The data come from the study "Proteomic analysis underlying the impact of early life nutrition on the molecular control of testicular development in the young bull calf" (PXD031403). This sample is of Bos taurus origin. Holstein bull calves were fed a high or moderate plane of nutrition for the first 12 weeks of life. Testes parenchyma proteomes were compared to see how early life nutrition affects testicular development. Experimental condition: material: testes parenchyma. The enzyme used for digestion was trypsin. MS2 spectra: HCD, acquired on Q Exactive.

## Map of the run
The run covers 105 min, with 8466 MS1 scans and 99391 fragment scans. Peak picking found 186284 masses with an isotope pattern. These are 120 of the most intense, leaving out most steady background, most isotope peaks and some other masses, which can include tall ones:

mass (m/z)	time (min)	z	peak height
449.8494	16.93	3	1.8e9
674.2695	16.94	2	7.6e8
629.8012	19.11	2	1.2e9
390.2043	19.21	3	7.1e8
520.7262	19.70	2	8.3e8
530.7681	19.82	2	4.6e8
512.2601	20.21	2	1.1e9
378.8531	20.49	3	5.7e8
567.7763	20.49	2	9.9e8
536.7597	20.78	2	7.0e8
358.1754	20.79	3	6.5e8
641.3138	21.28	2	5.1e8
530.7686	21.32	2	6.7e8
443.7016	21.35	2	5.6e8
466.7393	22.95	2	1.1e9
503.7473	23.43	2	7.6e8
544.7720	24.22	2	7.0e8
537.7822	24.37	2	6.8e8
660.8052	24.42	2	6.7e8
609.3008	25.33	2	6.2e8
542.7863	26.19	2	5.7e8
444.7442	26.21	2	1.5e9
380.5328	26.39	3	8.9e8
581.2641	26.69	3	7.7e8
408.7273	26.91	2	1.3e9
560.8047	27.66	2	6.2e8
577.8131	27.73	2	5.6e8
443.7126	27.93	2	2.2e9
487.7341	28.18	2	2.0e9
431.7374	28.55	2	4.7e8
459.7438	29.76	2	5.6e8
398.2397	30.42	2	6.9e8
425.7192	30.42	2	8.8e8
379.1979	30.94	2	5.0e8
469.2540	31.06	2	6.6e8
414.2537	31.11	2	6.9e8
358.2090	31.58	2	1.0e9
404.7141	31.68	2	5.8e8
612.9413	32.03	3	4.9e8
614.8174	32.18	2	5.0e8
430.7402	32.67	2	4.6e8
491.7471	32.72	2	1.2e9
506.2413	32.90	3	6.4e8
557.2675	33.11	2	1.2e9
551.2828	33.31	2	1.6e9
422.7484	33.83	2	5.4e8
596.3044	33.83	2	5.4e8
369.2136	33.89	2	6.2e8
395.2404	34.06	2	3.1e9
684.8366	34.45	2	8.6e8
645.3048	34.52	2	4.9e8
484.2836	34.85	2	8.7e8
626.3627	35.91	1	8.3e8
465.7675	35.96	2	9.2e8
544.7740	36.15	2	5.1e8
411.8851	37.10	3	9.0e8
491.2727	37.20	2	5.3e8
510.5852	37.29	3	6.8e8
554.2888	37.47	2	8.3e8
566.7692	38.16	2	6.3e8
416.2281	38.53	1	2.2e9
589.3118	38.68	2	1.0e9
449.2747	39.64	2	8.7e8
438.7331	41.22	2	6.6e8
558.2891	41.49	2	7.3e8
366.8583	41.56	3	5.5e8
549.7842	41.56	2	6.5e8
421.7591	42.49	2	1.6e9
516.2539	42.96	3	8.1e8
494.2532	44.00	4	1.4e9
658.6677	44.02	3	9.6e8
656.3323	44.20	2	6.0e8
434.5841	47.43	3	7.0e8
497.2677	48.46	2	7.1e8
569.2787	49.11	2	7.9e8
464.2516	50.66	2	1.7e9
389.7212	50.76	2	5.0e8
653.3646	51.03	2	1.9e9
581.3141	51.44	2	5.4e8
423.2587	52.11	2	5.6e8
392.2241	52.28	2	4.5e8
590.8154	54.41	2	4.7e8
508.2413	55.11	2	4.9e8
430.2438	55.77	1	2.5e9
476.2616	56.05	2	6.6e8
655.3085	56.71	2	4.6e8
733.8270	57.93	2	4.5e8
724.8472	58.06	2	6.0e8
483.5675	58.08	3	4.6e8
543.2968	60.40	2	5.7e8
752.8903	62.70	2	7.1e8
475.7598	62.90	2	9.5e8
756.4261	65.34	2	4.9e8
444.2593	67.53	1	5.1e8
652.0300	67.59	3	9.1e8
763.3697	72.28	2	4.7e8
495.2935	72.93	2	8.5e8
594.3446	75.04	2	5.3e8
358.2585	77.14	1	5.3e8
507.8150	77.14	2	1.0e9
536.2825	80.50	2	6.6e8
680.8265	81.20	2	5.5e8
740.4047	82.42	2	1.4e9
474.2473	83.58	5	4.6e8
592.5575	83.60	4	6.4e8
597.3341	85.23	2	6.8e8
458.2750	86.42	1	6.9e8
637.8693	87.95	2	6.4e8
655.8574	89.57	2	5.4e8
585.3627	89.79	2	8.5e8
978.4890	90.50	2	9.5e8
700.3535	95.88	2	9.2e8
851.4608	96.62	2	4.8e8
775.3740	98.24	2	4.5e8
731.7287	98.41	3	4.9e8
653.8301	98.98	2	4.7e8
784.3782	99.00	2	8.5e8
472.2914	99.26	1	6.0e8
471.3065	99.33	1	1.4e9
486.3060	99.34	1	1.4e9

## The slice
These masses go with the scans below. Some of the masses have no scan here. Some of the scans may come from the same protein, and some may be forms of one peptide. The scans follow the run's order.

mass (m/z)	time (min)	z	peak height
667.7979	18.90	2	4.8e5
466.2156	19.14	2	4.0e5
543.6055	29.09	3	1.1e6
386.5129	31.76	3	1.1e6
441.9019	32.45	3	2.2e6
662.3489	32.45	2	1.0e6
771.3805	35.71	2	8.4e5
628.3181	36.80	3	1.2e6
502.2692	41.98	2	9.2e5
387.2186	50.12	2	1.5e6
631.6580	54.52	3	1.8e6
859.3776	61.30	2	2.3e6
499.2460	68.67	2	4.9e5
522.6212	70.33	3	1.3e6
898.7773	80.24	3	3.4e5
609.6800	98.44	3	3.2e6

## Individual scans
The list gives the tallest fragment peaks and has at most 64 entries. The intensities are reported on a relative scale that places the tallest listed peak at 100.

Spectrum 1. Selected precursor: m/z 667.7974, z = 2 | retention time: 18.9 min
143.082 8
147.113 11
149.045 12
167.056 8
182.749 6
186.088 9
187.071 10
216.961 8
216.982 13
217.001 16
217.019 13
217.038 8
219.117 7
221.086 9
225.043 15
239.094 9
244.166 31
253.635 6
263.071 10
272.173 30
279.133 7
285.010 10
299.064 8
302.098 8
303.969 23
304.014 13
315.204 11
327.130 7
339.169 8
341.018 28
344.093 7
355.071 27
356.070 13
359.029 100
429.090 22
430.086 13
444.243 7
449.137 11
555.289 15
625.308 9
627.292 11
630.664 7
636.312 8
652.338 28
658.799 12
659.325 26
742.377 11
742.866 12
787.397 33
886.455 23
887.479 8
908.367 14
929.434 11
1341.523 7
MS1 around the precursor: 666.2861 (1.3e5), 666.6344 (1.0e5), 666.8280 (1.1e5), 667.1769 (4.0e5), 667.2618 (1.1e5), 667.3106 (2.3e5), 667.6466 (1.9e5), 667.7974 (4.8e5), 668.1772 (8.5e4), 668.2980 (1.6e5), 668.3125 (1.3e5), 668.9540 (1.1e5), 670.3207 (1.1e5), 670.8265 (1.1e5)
Possible identities:
1) N(+0.98)ADM(+15.99)VQSQEAPK, almost certain, 98%
Protein: Ribosome binding protein 1 (RRBP1, F1MDC1)
Peak labels:
147.113  y1
187.071  b2
244.166  y2
302.098  b3
315.204  y3
444.243  y4
449.137  b4
658.799  p-H2O++
659.325  y6
787.397  y7
886.455  y8

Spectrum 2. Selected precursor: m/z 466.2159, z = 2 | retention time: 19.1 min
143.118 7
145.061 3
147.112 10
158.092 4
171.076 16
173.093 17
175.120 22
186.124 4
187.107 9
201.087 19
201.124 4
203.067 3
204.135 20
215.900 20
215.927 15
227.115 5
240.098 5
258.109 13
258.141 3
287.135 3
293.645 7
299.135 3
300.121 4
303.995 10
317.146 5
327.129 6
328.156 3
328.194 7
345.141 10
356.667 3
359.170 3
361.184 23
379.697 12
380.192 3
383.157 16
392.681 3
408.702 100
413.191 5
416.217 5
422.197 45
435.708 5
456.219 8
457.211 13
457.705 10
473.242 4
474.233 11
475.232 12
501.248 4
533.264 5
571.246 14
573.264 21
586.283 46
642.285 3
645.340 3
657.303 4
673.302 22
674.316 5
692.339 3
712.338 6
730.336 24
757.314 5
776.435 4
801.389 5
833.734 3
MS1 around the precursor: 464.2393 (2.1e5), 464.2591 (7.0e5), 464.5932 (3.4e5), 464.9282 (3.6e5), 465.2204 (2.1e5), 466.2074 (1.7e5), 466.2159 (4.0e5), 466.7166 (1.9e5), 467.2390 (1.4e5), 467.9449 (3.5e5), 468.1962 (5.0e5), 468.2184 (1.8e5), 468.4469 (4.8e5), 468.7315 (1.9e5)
Possible identities:
1) AEGAQNQ(+0.98)GR, highly likely, 85%
2) AEGAQN(+0.98)QGR, less likely, 5%
Protein: Ribosome binding protein 1 (RRBP1, F1MDC1)
Peak labels for the first candidate:
158.092  y1-NH3
173.093  a2
175.120  y1
201.087  b2
240.098  b3-H2O
258.109  b3
361.184  y3
457.211  b5
457.705  p-NH3++
475.232  y4
571.246  b6
657.303  y6-NH3
674.316  y6
757.314  b8

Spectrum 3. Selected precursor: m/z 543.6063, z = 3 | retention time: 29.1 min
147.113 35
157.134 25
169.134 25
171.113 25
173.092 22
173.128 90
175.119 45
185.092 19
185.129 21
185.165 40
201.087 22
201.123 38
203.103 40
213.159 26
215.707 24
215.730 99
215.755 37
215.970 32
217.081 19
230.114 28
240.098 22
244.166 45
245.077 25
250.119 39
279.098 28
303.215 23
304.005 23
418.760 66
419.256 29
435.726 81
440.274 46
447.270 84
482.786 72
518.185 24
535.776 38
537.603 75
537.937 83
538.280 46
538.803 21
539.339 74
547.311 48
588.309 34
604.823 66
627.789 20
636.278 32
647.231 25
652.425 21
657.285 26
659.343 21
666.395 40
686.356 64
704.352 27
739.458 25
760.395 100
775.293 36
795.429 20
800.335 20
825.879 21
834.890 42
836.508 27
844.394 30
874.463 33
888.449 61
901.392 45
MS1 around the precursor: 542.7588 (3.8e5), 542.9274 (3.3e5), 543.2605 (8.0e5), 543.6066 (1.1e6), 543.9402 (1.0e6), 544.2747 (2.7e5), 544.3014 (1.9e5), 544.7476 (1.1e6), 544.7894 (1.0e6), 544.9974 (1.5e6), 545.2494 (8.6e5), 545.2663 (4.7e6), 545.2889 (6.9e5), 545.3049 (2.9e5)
Possible identities:
1) QEYDEAGPSIVHRK, almost certain, 99%
Protein: Actin, alpha cardiac muscle 1 (ACTC1, Q3ZC07) (or a close relative)
Peak labels:
147.113  y1
230.114  a2
240.098  b2-H2O
303.215  y2
418.760  y7++
440.274  y3
447.270  y8++
482.786  y9++
518.185  b4-H2O
537.603  p-H2O+++
537.937  p-H2O+++ isotope
539.339  y4
547.311  y10++
604.823  y11++
647.231  b5-H2O
652.425  y5
686.356  y12++
739.458  y6
775.293  b7-H2O
836.508  y7

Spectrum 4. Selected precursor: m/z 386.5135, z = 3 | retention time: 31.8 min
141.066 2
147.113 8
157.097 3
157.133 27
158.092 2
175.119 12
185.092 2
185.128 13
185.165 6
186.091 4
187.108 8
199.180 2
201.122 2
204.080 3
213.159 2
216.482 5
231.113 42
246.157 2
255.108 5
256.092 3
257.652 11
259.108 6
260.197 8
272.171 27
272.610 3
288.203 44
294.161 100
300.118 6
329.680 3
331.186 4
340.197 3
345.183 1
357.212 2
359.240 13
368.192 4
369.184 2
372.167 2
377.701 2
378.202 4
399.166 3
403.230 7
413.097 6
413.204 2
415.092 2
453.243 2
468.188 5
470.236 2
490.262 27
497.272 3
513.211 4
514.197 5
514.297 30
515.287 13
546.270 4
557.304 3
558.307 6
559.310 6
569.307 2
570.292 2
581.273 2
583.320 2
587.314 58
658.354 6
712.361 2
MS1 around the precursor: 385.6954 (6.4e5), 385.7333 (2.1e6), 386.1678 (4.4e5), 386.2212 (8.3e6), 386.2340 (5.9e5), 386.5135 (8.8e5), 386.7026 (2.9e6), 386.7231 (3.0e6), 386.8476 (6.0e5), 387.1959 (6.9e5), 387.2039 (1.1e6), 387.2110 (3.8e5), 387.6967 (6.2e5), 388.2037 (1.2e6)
Possible identities:
1) DVC(+57.02)AELDAHK, highly likely, 90%
Protein: Golgin A4 (GOLGA4, A0A3Q1N365)
Peak labels:
147.113  y1
187.108  a2
470.236  y4
583.320  y5
712.361  y6

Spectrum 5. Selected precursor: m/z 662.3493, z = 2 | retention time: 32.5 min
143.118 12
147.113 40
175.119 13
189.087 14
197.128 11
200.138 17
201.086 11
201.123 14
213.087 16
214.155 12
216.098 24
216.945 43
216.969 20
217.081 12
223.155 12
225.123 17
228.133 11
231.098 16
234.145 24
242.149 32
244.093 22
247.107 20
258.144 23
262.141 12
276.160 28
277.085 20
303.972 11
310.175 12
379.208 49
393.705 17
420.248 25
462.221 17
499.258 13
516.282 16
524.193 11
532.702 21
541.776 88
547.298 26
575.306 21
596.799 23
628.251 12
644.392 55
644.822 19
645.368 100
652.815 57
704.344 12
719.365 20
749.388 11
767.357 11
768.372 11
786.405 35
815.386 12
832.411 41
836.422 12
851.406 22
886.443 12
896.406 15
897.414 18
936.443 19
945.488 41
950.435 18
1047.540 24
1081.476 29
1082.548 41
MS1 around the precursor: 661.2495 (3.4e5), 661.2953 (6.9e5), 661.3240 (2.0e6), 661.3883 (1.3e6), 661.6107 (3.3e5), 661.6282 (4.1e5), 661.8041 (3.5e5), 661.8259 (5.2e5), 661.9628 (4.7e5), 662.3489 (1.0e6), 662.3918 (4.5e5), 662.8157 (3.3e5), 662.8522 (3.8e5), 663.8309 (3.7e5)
Possible identities:
1) LQHIQELGEEK, almost certain, 99%
Protein: Golgin A4 (GOLGA4, A0A3Q1N365)
Peak labels:
147.113  y1
214.155  a2
225.123  b2-NH3
242.149  b2
258.144  y2-H2O
379.208  b3
462.221  y4
541.776  y9++
575.306  y5
596.799  y10-H2O++
704.344  y6
749.388  b6
815.386  y7-NH3
832.411  y7
945.488  y8
1082.548  y9

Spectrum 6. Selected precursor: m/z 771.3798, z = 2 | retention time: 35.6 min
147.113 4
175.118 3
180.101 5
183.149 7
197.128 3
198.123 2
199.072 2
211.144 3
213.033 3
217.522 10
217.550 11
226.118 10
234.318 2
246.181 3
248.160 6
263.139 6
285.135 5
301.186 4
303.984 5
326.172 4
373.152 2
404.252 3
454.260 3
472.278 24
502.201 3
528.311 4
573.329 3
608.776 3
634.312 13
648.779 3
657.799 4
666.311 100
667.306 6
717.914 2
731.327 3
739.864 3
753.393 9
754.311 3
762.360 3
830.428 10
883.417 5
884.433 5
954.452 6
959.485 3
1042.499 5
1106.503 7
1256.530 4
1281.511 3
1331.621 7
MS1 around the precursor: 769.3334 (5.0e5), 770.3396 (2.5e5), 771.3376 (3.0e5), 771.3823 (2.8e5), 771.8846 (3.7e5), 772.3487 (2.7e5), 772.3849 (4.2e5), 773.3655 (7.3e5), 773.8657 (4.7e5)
Possible identities:
1) PLPQM(+15.99)EPEAEGVTK, almost certain, 99%
Protein: Golgin A4 (GOLGA4, A0A3Q1N365)
Peak labels:
147.113  y1
183.149  a2
198.123  int. PQ-CO
211.144  b2
226.118  int. PQ
248.160  y2
373.152  int. PQM(+15.99)
404.252  y4
502.201  int. PQM(+15.99)E
608.776  y11-H2O++
634.312  y12-CH4SO++
657.799  y12-NH3++
666.311  y12++
830.428  y8
959.485  y9
1106.503  y10
1331.621  y12

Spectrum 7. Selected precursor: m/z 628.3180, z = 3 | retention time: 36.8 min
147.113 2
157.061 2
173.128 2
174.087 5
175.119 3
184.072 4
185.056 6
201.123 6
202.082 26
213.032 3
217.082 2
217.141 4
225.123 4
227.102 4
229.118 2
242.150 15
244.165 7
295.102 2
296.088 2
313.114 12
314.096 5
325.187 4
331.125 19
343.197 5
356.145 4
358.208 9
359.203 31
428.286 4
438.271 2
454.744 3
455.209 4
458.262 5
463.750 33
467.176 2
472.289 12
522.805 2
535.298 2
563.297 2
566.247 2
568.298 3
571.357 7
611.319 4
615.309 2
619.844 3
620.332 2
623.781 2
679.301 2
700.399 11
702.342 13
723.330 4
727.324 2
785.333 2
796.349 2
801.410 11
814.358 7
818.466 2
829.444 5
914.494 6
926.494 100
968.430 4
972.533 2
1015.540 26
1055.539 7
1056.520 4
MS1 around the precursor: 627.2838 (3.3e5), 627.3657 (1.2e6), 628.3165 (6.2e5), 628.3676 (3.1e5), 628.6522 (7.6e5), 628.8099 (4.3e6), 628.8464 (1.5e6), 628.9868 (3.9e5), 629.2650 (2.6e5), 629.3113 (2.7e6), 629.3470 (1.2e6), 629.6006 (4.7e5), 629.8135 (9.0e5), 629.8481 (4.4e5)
Possible identities:
1) KPQEEDSPGPSTSSVIPK, highly likely, 90%
Protein: Selenoprotein S (SELENOS, Q2KI76)
Peak labels:
147.113  y1
244.165  y2
458.262  y9++
535.298  y11++
727.324  b6
796.349  b7-H2O
814.358  b7
818.466  y8
968.430  b9
972.533  y10
Apparently also in the isolation window: LQTLVSEQPNK, 2+, precursor 628.85. Ions: b2 242.150, b3 343.197, y3 358.208, y5 615.309, y6 702.342, y7 801.410, y8 914.494, y9 1015.540

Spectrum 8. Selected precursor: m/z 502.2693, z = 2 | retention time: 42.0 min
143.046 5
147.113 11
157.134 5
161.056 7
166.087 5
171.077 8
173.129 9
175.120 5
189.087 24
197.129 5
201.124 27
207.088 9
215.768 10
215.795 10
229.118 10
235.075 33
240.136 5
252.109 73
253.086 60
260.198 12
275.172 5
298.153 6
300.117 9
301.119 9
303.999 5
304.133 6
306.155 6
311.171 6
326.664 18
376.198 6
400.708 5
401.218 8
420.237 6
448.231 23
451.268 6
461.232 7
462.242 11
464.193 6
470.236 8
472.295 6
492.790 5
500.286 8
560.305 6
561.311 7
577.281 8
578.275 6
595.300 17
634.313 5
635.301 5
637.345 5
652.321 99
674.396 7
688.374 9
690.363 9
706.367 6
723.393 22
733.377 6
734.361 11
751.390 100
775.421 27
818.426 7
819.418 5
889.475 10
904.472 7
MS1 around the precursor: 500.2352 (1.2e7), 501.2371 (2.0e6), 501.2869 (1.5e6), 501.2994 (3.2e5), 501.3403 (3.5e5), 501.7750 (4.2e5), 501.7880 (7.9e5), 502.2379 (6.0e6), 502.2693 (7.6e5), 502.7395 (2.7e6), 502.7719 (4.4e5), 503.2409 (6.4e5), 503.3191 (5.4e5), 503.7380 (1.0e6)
Possible identities:
1) VESLEADIK, highly likely, 90%
Protein: Golgin A4 (GOLGA4, A0A3Q1N365)
Peak labels:
147.113  y1
201.124  a2
229.118  b2
260.198  y2
775.421  y7
904.472  y8
Apparently also in the isolation window: HNPVFGVM(+15.99)S, 2+, precursor 502.24. Ions: b2 252.109, y2 253.086, b4 448.231, b5 595.300, b6 652.321, b7 751.390

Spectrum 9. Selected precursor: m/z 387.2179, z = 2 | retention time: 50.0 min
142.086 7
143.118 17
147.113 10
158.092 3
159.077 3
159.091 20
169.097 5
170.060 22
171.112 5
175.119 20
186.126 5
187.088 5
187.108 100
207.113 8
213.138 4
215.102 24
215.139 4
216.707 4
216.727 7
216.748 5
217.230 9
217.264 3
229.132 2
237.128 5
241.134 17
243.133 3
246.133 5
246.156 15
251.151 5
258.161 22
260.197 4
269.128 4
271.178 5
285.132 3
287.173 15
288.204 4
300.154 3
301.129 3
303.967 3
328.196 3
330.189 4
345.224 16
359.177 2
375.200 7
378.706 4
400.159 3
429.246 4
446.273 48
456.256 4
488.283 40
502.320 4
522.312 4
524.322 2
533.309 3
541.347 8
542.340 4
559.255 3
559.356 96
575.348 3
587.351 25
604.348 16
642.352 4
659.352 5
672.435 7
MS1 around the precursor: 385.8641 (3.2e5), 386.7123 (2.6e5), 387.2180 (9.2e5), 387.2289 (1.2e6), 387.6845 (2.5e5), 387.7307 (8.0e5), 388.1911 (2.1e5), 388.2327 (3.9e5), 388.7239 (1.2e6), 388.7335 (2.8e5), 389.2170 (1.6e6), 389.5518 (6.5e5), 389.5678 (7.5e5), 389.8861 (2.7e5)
Possible identities:
1) GELRNGK, less likely, 30%
Protein: Muscarinic acetylcholine receptor (F6QRG4), if the peptide is right
Peak labels:
147.113  y1
159.077  a2
187.108  y2-NH3
229.132  y4-NH3++
300.154  b3
378.706  p-NH3++
456.256  b4
587.351  y5

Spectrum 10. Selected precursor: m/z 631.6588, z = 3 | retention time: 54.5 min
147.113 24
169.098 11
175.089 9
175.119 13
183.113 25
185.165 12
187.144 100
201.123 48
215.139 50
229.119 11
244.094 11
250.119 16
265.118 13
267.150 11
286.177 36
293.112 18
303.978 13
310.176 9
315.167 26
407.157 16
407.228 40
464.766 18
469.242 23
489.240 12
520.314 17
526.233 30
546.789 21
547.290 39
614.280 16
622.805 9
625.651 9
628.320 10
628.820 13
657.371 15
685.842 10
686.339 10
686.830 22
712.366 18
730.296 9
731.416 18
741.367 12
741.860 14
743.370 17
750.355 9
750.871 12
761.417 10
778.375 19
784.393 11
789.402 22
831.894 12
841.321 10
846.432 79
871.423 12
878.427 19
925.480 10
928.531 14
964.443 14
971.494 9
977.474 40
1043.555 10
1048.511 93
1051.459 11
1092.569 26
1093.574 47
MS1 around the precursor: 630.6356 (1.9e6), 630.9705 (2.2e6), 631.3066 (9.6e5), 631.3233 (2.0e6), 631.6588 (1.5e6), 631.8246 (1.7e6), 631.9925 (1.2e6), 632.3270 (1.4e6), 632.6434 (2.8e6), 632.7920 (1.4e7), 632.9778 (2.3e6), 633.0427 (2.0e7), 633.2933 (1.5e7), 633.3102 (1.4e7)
Possible identities:
1) KGEPGPPDAN(+0.98)GTLHLPYK isolated at M+1, highly likely, 90%
Protein: Ribosome binding protein 1 (RRBP1, F1MDC1)
Peak labels:
147.113  y1
169.098  b2-NH3
244.094  int. AN(+0.98)G
310.176  y2
315.167  b3
407.228  y3
464.766  y8++
469.242  b5
520.314  y4
625.651  p-NH3+++
657.371  y5
686.830  b14++
712.366  y13++
743.370  b15++
778.375  b8
789.402  y15++
928.531  y8
964.443  b10
1043.555  y9

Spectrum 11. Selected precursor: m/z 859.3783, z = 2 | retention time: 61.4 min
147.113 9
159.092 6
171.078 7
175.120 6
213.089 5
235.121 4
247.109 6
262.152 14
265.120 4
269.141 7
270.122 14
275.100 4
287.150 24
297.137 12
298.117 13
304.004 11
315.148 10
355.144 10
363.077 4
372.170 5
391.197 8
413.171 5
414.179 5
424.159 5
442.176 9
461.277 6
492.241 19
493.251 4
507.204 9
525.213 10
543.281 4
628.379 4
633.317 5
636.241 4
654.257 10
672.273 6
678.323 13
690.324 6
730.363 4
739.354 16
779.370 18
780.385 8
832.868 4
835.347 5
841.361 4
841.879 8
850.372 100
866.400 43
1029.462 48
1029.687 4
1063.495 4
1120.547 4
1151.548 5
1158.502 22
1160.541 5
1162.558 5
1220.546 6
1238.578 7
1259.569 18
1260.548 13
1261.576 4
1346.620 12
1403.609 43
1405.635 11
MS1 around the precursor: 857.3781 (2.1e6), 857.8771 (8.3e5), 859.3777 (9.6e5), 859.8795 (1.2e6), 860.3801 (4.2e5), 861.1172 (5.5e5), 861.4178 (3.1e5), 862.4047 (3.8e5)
Possible identities:
1) QWGSTEYSTWTESR, almost certain, 99%
Protein: Nicastrin (NCSTN, A0A3Q1MDC6)
Peak labels:
159.092  Imm-W
175.120  y1
262.152  y2
287.150  a2
297.137  b2-H2O
298.117  b2-NH3
315.148  b2
355.144  b3-NH3
372.170  b3
391.197  y3
442.176  b4-NH3
492.241  y4
672.273  b6-NH3
678.323  y5
779.370  y6
850.372  p-H2O++
866.400  y7
1029.462  y8
1158.502  y9
1259.569  y10
1403.609  y12

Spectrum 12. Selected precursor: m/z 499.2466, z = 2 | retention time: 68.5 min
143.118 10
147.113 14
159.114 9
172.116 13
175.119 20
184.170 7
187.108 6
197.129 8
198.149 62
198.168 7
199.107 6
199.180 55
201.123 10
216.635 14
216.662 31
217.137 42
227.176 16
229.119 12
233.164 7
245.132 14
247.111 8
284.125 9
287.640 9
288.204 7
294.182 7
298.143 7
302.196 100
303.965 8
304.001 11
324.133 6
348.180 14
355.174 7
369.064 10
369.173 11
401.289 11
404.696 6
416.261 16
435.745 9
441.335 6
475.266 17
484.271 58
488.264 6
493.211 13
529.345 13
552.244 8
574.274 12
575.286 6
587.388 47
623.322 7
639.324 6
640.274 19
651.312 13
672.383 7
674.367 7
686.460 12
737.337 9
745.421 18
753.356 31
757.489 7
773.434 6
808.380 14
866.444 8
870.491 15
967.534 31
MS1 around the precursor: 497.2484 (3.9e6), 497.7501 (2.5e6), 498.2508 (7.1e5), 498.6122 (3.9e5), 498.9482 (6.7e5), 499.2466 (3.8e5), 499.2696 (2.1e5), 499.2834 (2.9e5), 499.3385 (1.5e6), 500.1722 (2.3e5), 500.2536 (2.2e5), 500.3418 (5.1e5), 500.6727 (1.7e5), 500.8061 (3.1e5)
Possible identities:
1) MLLFGC(+57.02)EK, highly likely, 90%
Protein: Golgin A4 (GOLGA4, A0A3Q1N365)
Peak labels:
147.113  y1
217.137  a2
245.132  b2
247.111  y4++
493.211  y4
640.274  y5
753.356  y6
866.444  y7
Apparently also in the isolation window: LLDSVPPTAIGHFK, 3+, precursor 498.95. Ions: b2 227.176, y2 294.182, y4 488.264, y6 672.383, y7 773.434, y9 967.534

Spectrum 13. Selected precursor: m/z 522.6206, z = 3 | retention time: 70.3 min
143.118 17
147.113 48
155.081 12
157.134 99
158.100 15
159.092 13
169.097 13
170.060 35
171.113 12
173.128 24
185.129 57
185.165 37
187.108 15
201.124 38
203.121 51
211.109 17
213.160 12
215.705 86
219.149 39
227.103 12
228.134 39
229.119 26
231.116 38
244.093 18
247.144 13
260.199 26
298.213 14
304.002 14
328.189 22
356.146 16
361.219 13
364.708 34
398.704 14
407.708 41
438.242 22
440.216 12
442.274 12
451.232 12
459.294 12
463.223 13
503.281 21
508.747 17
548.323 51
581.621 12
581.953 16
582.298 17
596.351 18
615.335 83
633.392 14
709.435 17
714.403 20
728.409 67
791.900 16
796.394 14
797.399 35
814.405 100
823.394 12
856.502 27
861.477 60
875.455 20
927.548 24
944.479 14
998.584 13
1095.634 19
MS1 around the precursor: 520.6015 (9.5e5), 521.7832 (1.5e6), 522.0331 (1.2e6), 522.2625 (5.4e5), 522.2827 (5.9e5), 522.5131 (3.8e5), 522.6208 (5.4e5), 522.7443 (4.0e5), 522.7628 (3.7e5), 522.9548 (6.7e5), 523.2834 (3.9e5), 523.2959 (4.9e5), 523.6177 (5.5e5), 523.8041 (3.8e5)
Possible identities:
1) VQENPAAFIHAIQK, almost certain, 99%
Protein: Piwi like RNA-mediated silencing 4 (PIWIL4, A0AAA9SK90)
Peak labels:
147.113  y1
211.109  b2-NH3
228.134  b2
442.274  y4-NH3
459.294  y4
548.323  y10++
596.351  y5
709.435  y6
856.502  y7
927.548  y8
998.584  y9
1095.634  y10

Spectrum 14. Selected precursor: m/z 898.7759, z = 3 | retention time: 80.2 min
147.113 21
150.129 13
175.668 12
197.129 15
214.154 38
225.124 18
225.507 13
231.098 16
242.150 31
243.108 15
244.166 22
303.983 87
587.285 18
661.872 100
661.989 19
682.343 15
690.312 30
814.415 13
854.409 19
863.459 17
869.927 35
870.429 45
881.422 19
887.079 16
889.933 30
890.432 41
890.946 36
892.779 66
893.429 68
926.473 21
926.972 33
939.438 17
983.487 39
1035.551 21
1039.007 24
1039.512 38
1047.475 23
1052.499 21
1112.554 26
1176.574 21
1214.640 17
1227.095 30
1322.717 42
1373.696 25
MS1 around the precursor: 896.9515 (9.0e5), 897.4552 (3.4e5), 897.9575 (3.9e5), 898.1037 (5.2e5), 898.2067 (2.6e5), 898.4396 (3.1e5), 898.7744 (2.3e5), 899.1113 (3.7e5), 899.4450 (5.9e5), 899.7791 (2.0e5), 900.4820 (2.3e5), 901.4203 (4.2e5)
Possible identities:
1) QLTEEQNILNSSFQHAAHQLEEK, highly likely, 90%
Protein: Golgin A4 (GOLGA4, A0A3Q1N365)
Peak labels:
147.113  y1
214.154  a2
225.124  b2-NH3
242.150  b2
587.285  y10-NH3++
869.927  y15++
870.429  y15++ isotope
892.779  p-H2O+++
926.473  y16++
926.972  y16++ isotope
939.438  b8-NH3
983.487  y17++
1039.007  y18-NH3++
1039.512  y18-NH3++ isotope
1176.574  y20++
1227.095  y21++

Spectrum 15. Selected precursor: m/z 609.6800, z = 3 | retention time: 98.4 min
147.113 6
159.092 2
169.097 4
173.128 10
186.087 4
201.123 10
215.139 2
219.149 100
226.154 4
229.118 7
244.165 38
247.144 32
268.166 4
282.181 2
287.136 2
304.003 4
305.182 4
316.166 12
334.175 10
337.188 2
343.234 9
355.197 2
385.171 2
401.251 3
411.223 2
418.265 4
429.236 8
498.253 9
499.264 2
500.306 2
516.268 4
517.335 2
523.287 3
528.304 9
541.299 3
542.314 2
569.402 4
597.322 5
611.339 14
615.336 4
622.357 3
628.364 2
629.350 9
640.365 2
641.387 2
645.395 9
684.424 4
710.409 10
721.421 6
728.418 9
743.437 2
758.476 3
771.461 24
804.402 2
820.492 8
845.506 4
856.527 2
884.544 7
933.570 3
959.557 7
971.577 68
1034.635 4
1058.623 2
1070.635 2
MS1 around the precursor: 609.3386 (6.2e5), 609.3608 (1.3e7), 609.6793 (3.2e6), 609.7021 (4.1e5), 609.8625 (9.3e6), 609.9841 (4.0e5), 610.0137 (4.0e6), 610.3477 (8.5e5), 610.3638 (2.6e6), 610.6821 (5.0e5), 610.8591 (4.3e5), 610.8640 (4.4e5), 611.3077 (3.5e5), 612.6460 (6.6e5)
Possible identities:
1) VEPAVSSVVNSIQVLASK, highly likely, 90%
Protein: Ribosome binding protein 1 (RRBP1, F1MDC1)
Peak labels:
147.113  y1
201.123  a2
229.118  b2
305.182  y3
418.265  y4
500.306  y5-NH3
517.335  y5
628.364  y6-NH3
645.395  y6
758.476  y7
845.506  y8
959.557  y9
1058.623  y10
Apparently also in the isolation window: FVSISDLLVPK, 2+, precursor 609.36. Ions: y2 244.165, b2 247.144, b3 334.175, y3 343.234, y5 569.402, y7 771.461, y8 884.544, y9 971.577

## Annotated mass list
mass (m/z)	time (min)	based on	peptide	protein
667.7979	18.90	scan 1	N(+0.98)ADM(+15.99)VQSQEAPK	RRBP1
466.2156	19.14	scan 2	AEGAQNQ(+0.98)GR (site uncertain)	RRBP1
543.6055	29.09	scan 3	QEYDEAGPSIVHRK	ACTC1 (or a close relative)
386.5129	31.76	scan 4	DVC(+57.02)AELDAHK	GOLGA4
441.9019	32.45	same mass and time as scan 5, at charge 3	LQHIQELGEEK	GOLGA4
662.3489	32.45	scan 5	LQHIQELGEEK	GOLGA4
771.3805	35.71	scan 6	PLPQM(+15.99)EPEAEGVTK	GOLGA4
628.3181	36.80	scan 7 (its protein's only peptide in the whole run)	KPQEEDSPGPSTSSVIPK	SELENOS (rests on one peptide)
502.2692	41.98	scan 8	VESLEADIK	GOLGA4
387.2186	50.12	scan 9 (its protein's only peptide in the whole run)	GELRNGK (only a guess)	Muscarinic acetylcholine receptor (F6QRG4), if the peptide is right (rests on one peptide)
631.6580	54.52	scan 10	KGEPGPPDAN(+0.98)GTLHLPYK isolated at M+1	RRBP1
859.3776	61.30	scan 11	QWGSTEYSTWTESR	NCSTN
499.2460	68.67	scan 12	MLLFGC(+57.02)EK	GOLGA4
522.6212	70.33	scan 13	VQENPAAFIHAIQK	PIWIL4
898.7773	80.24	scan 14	QLTEEQNILNSSFQHAAHQLEEK	GOLGA4
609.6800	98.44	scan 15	VEPAVSSVVNSIQVLASK	RRBP1

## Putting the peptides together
- Scans 1, 2, 10 and 15: 4 peptides of Ribosome binding protein 1 (RRBP1, F1MDC1). These scans cover residues 149-166, 632-640, 761-772 and 786-803 of its 1551 residues.
- Scans 4, 5, 6, 8, 12 and 14: 6 peptides of Golgin A4 (GOLGA4, A0A3Q1N365). These scans cover residues 297-310, 827-835, 899-908, 1128-1135, 1328-1350 and 1614-1624 of its 2359 residues.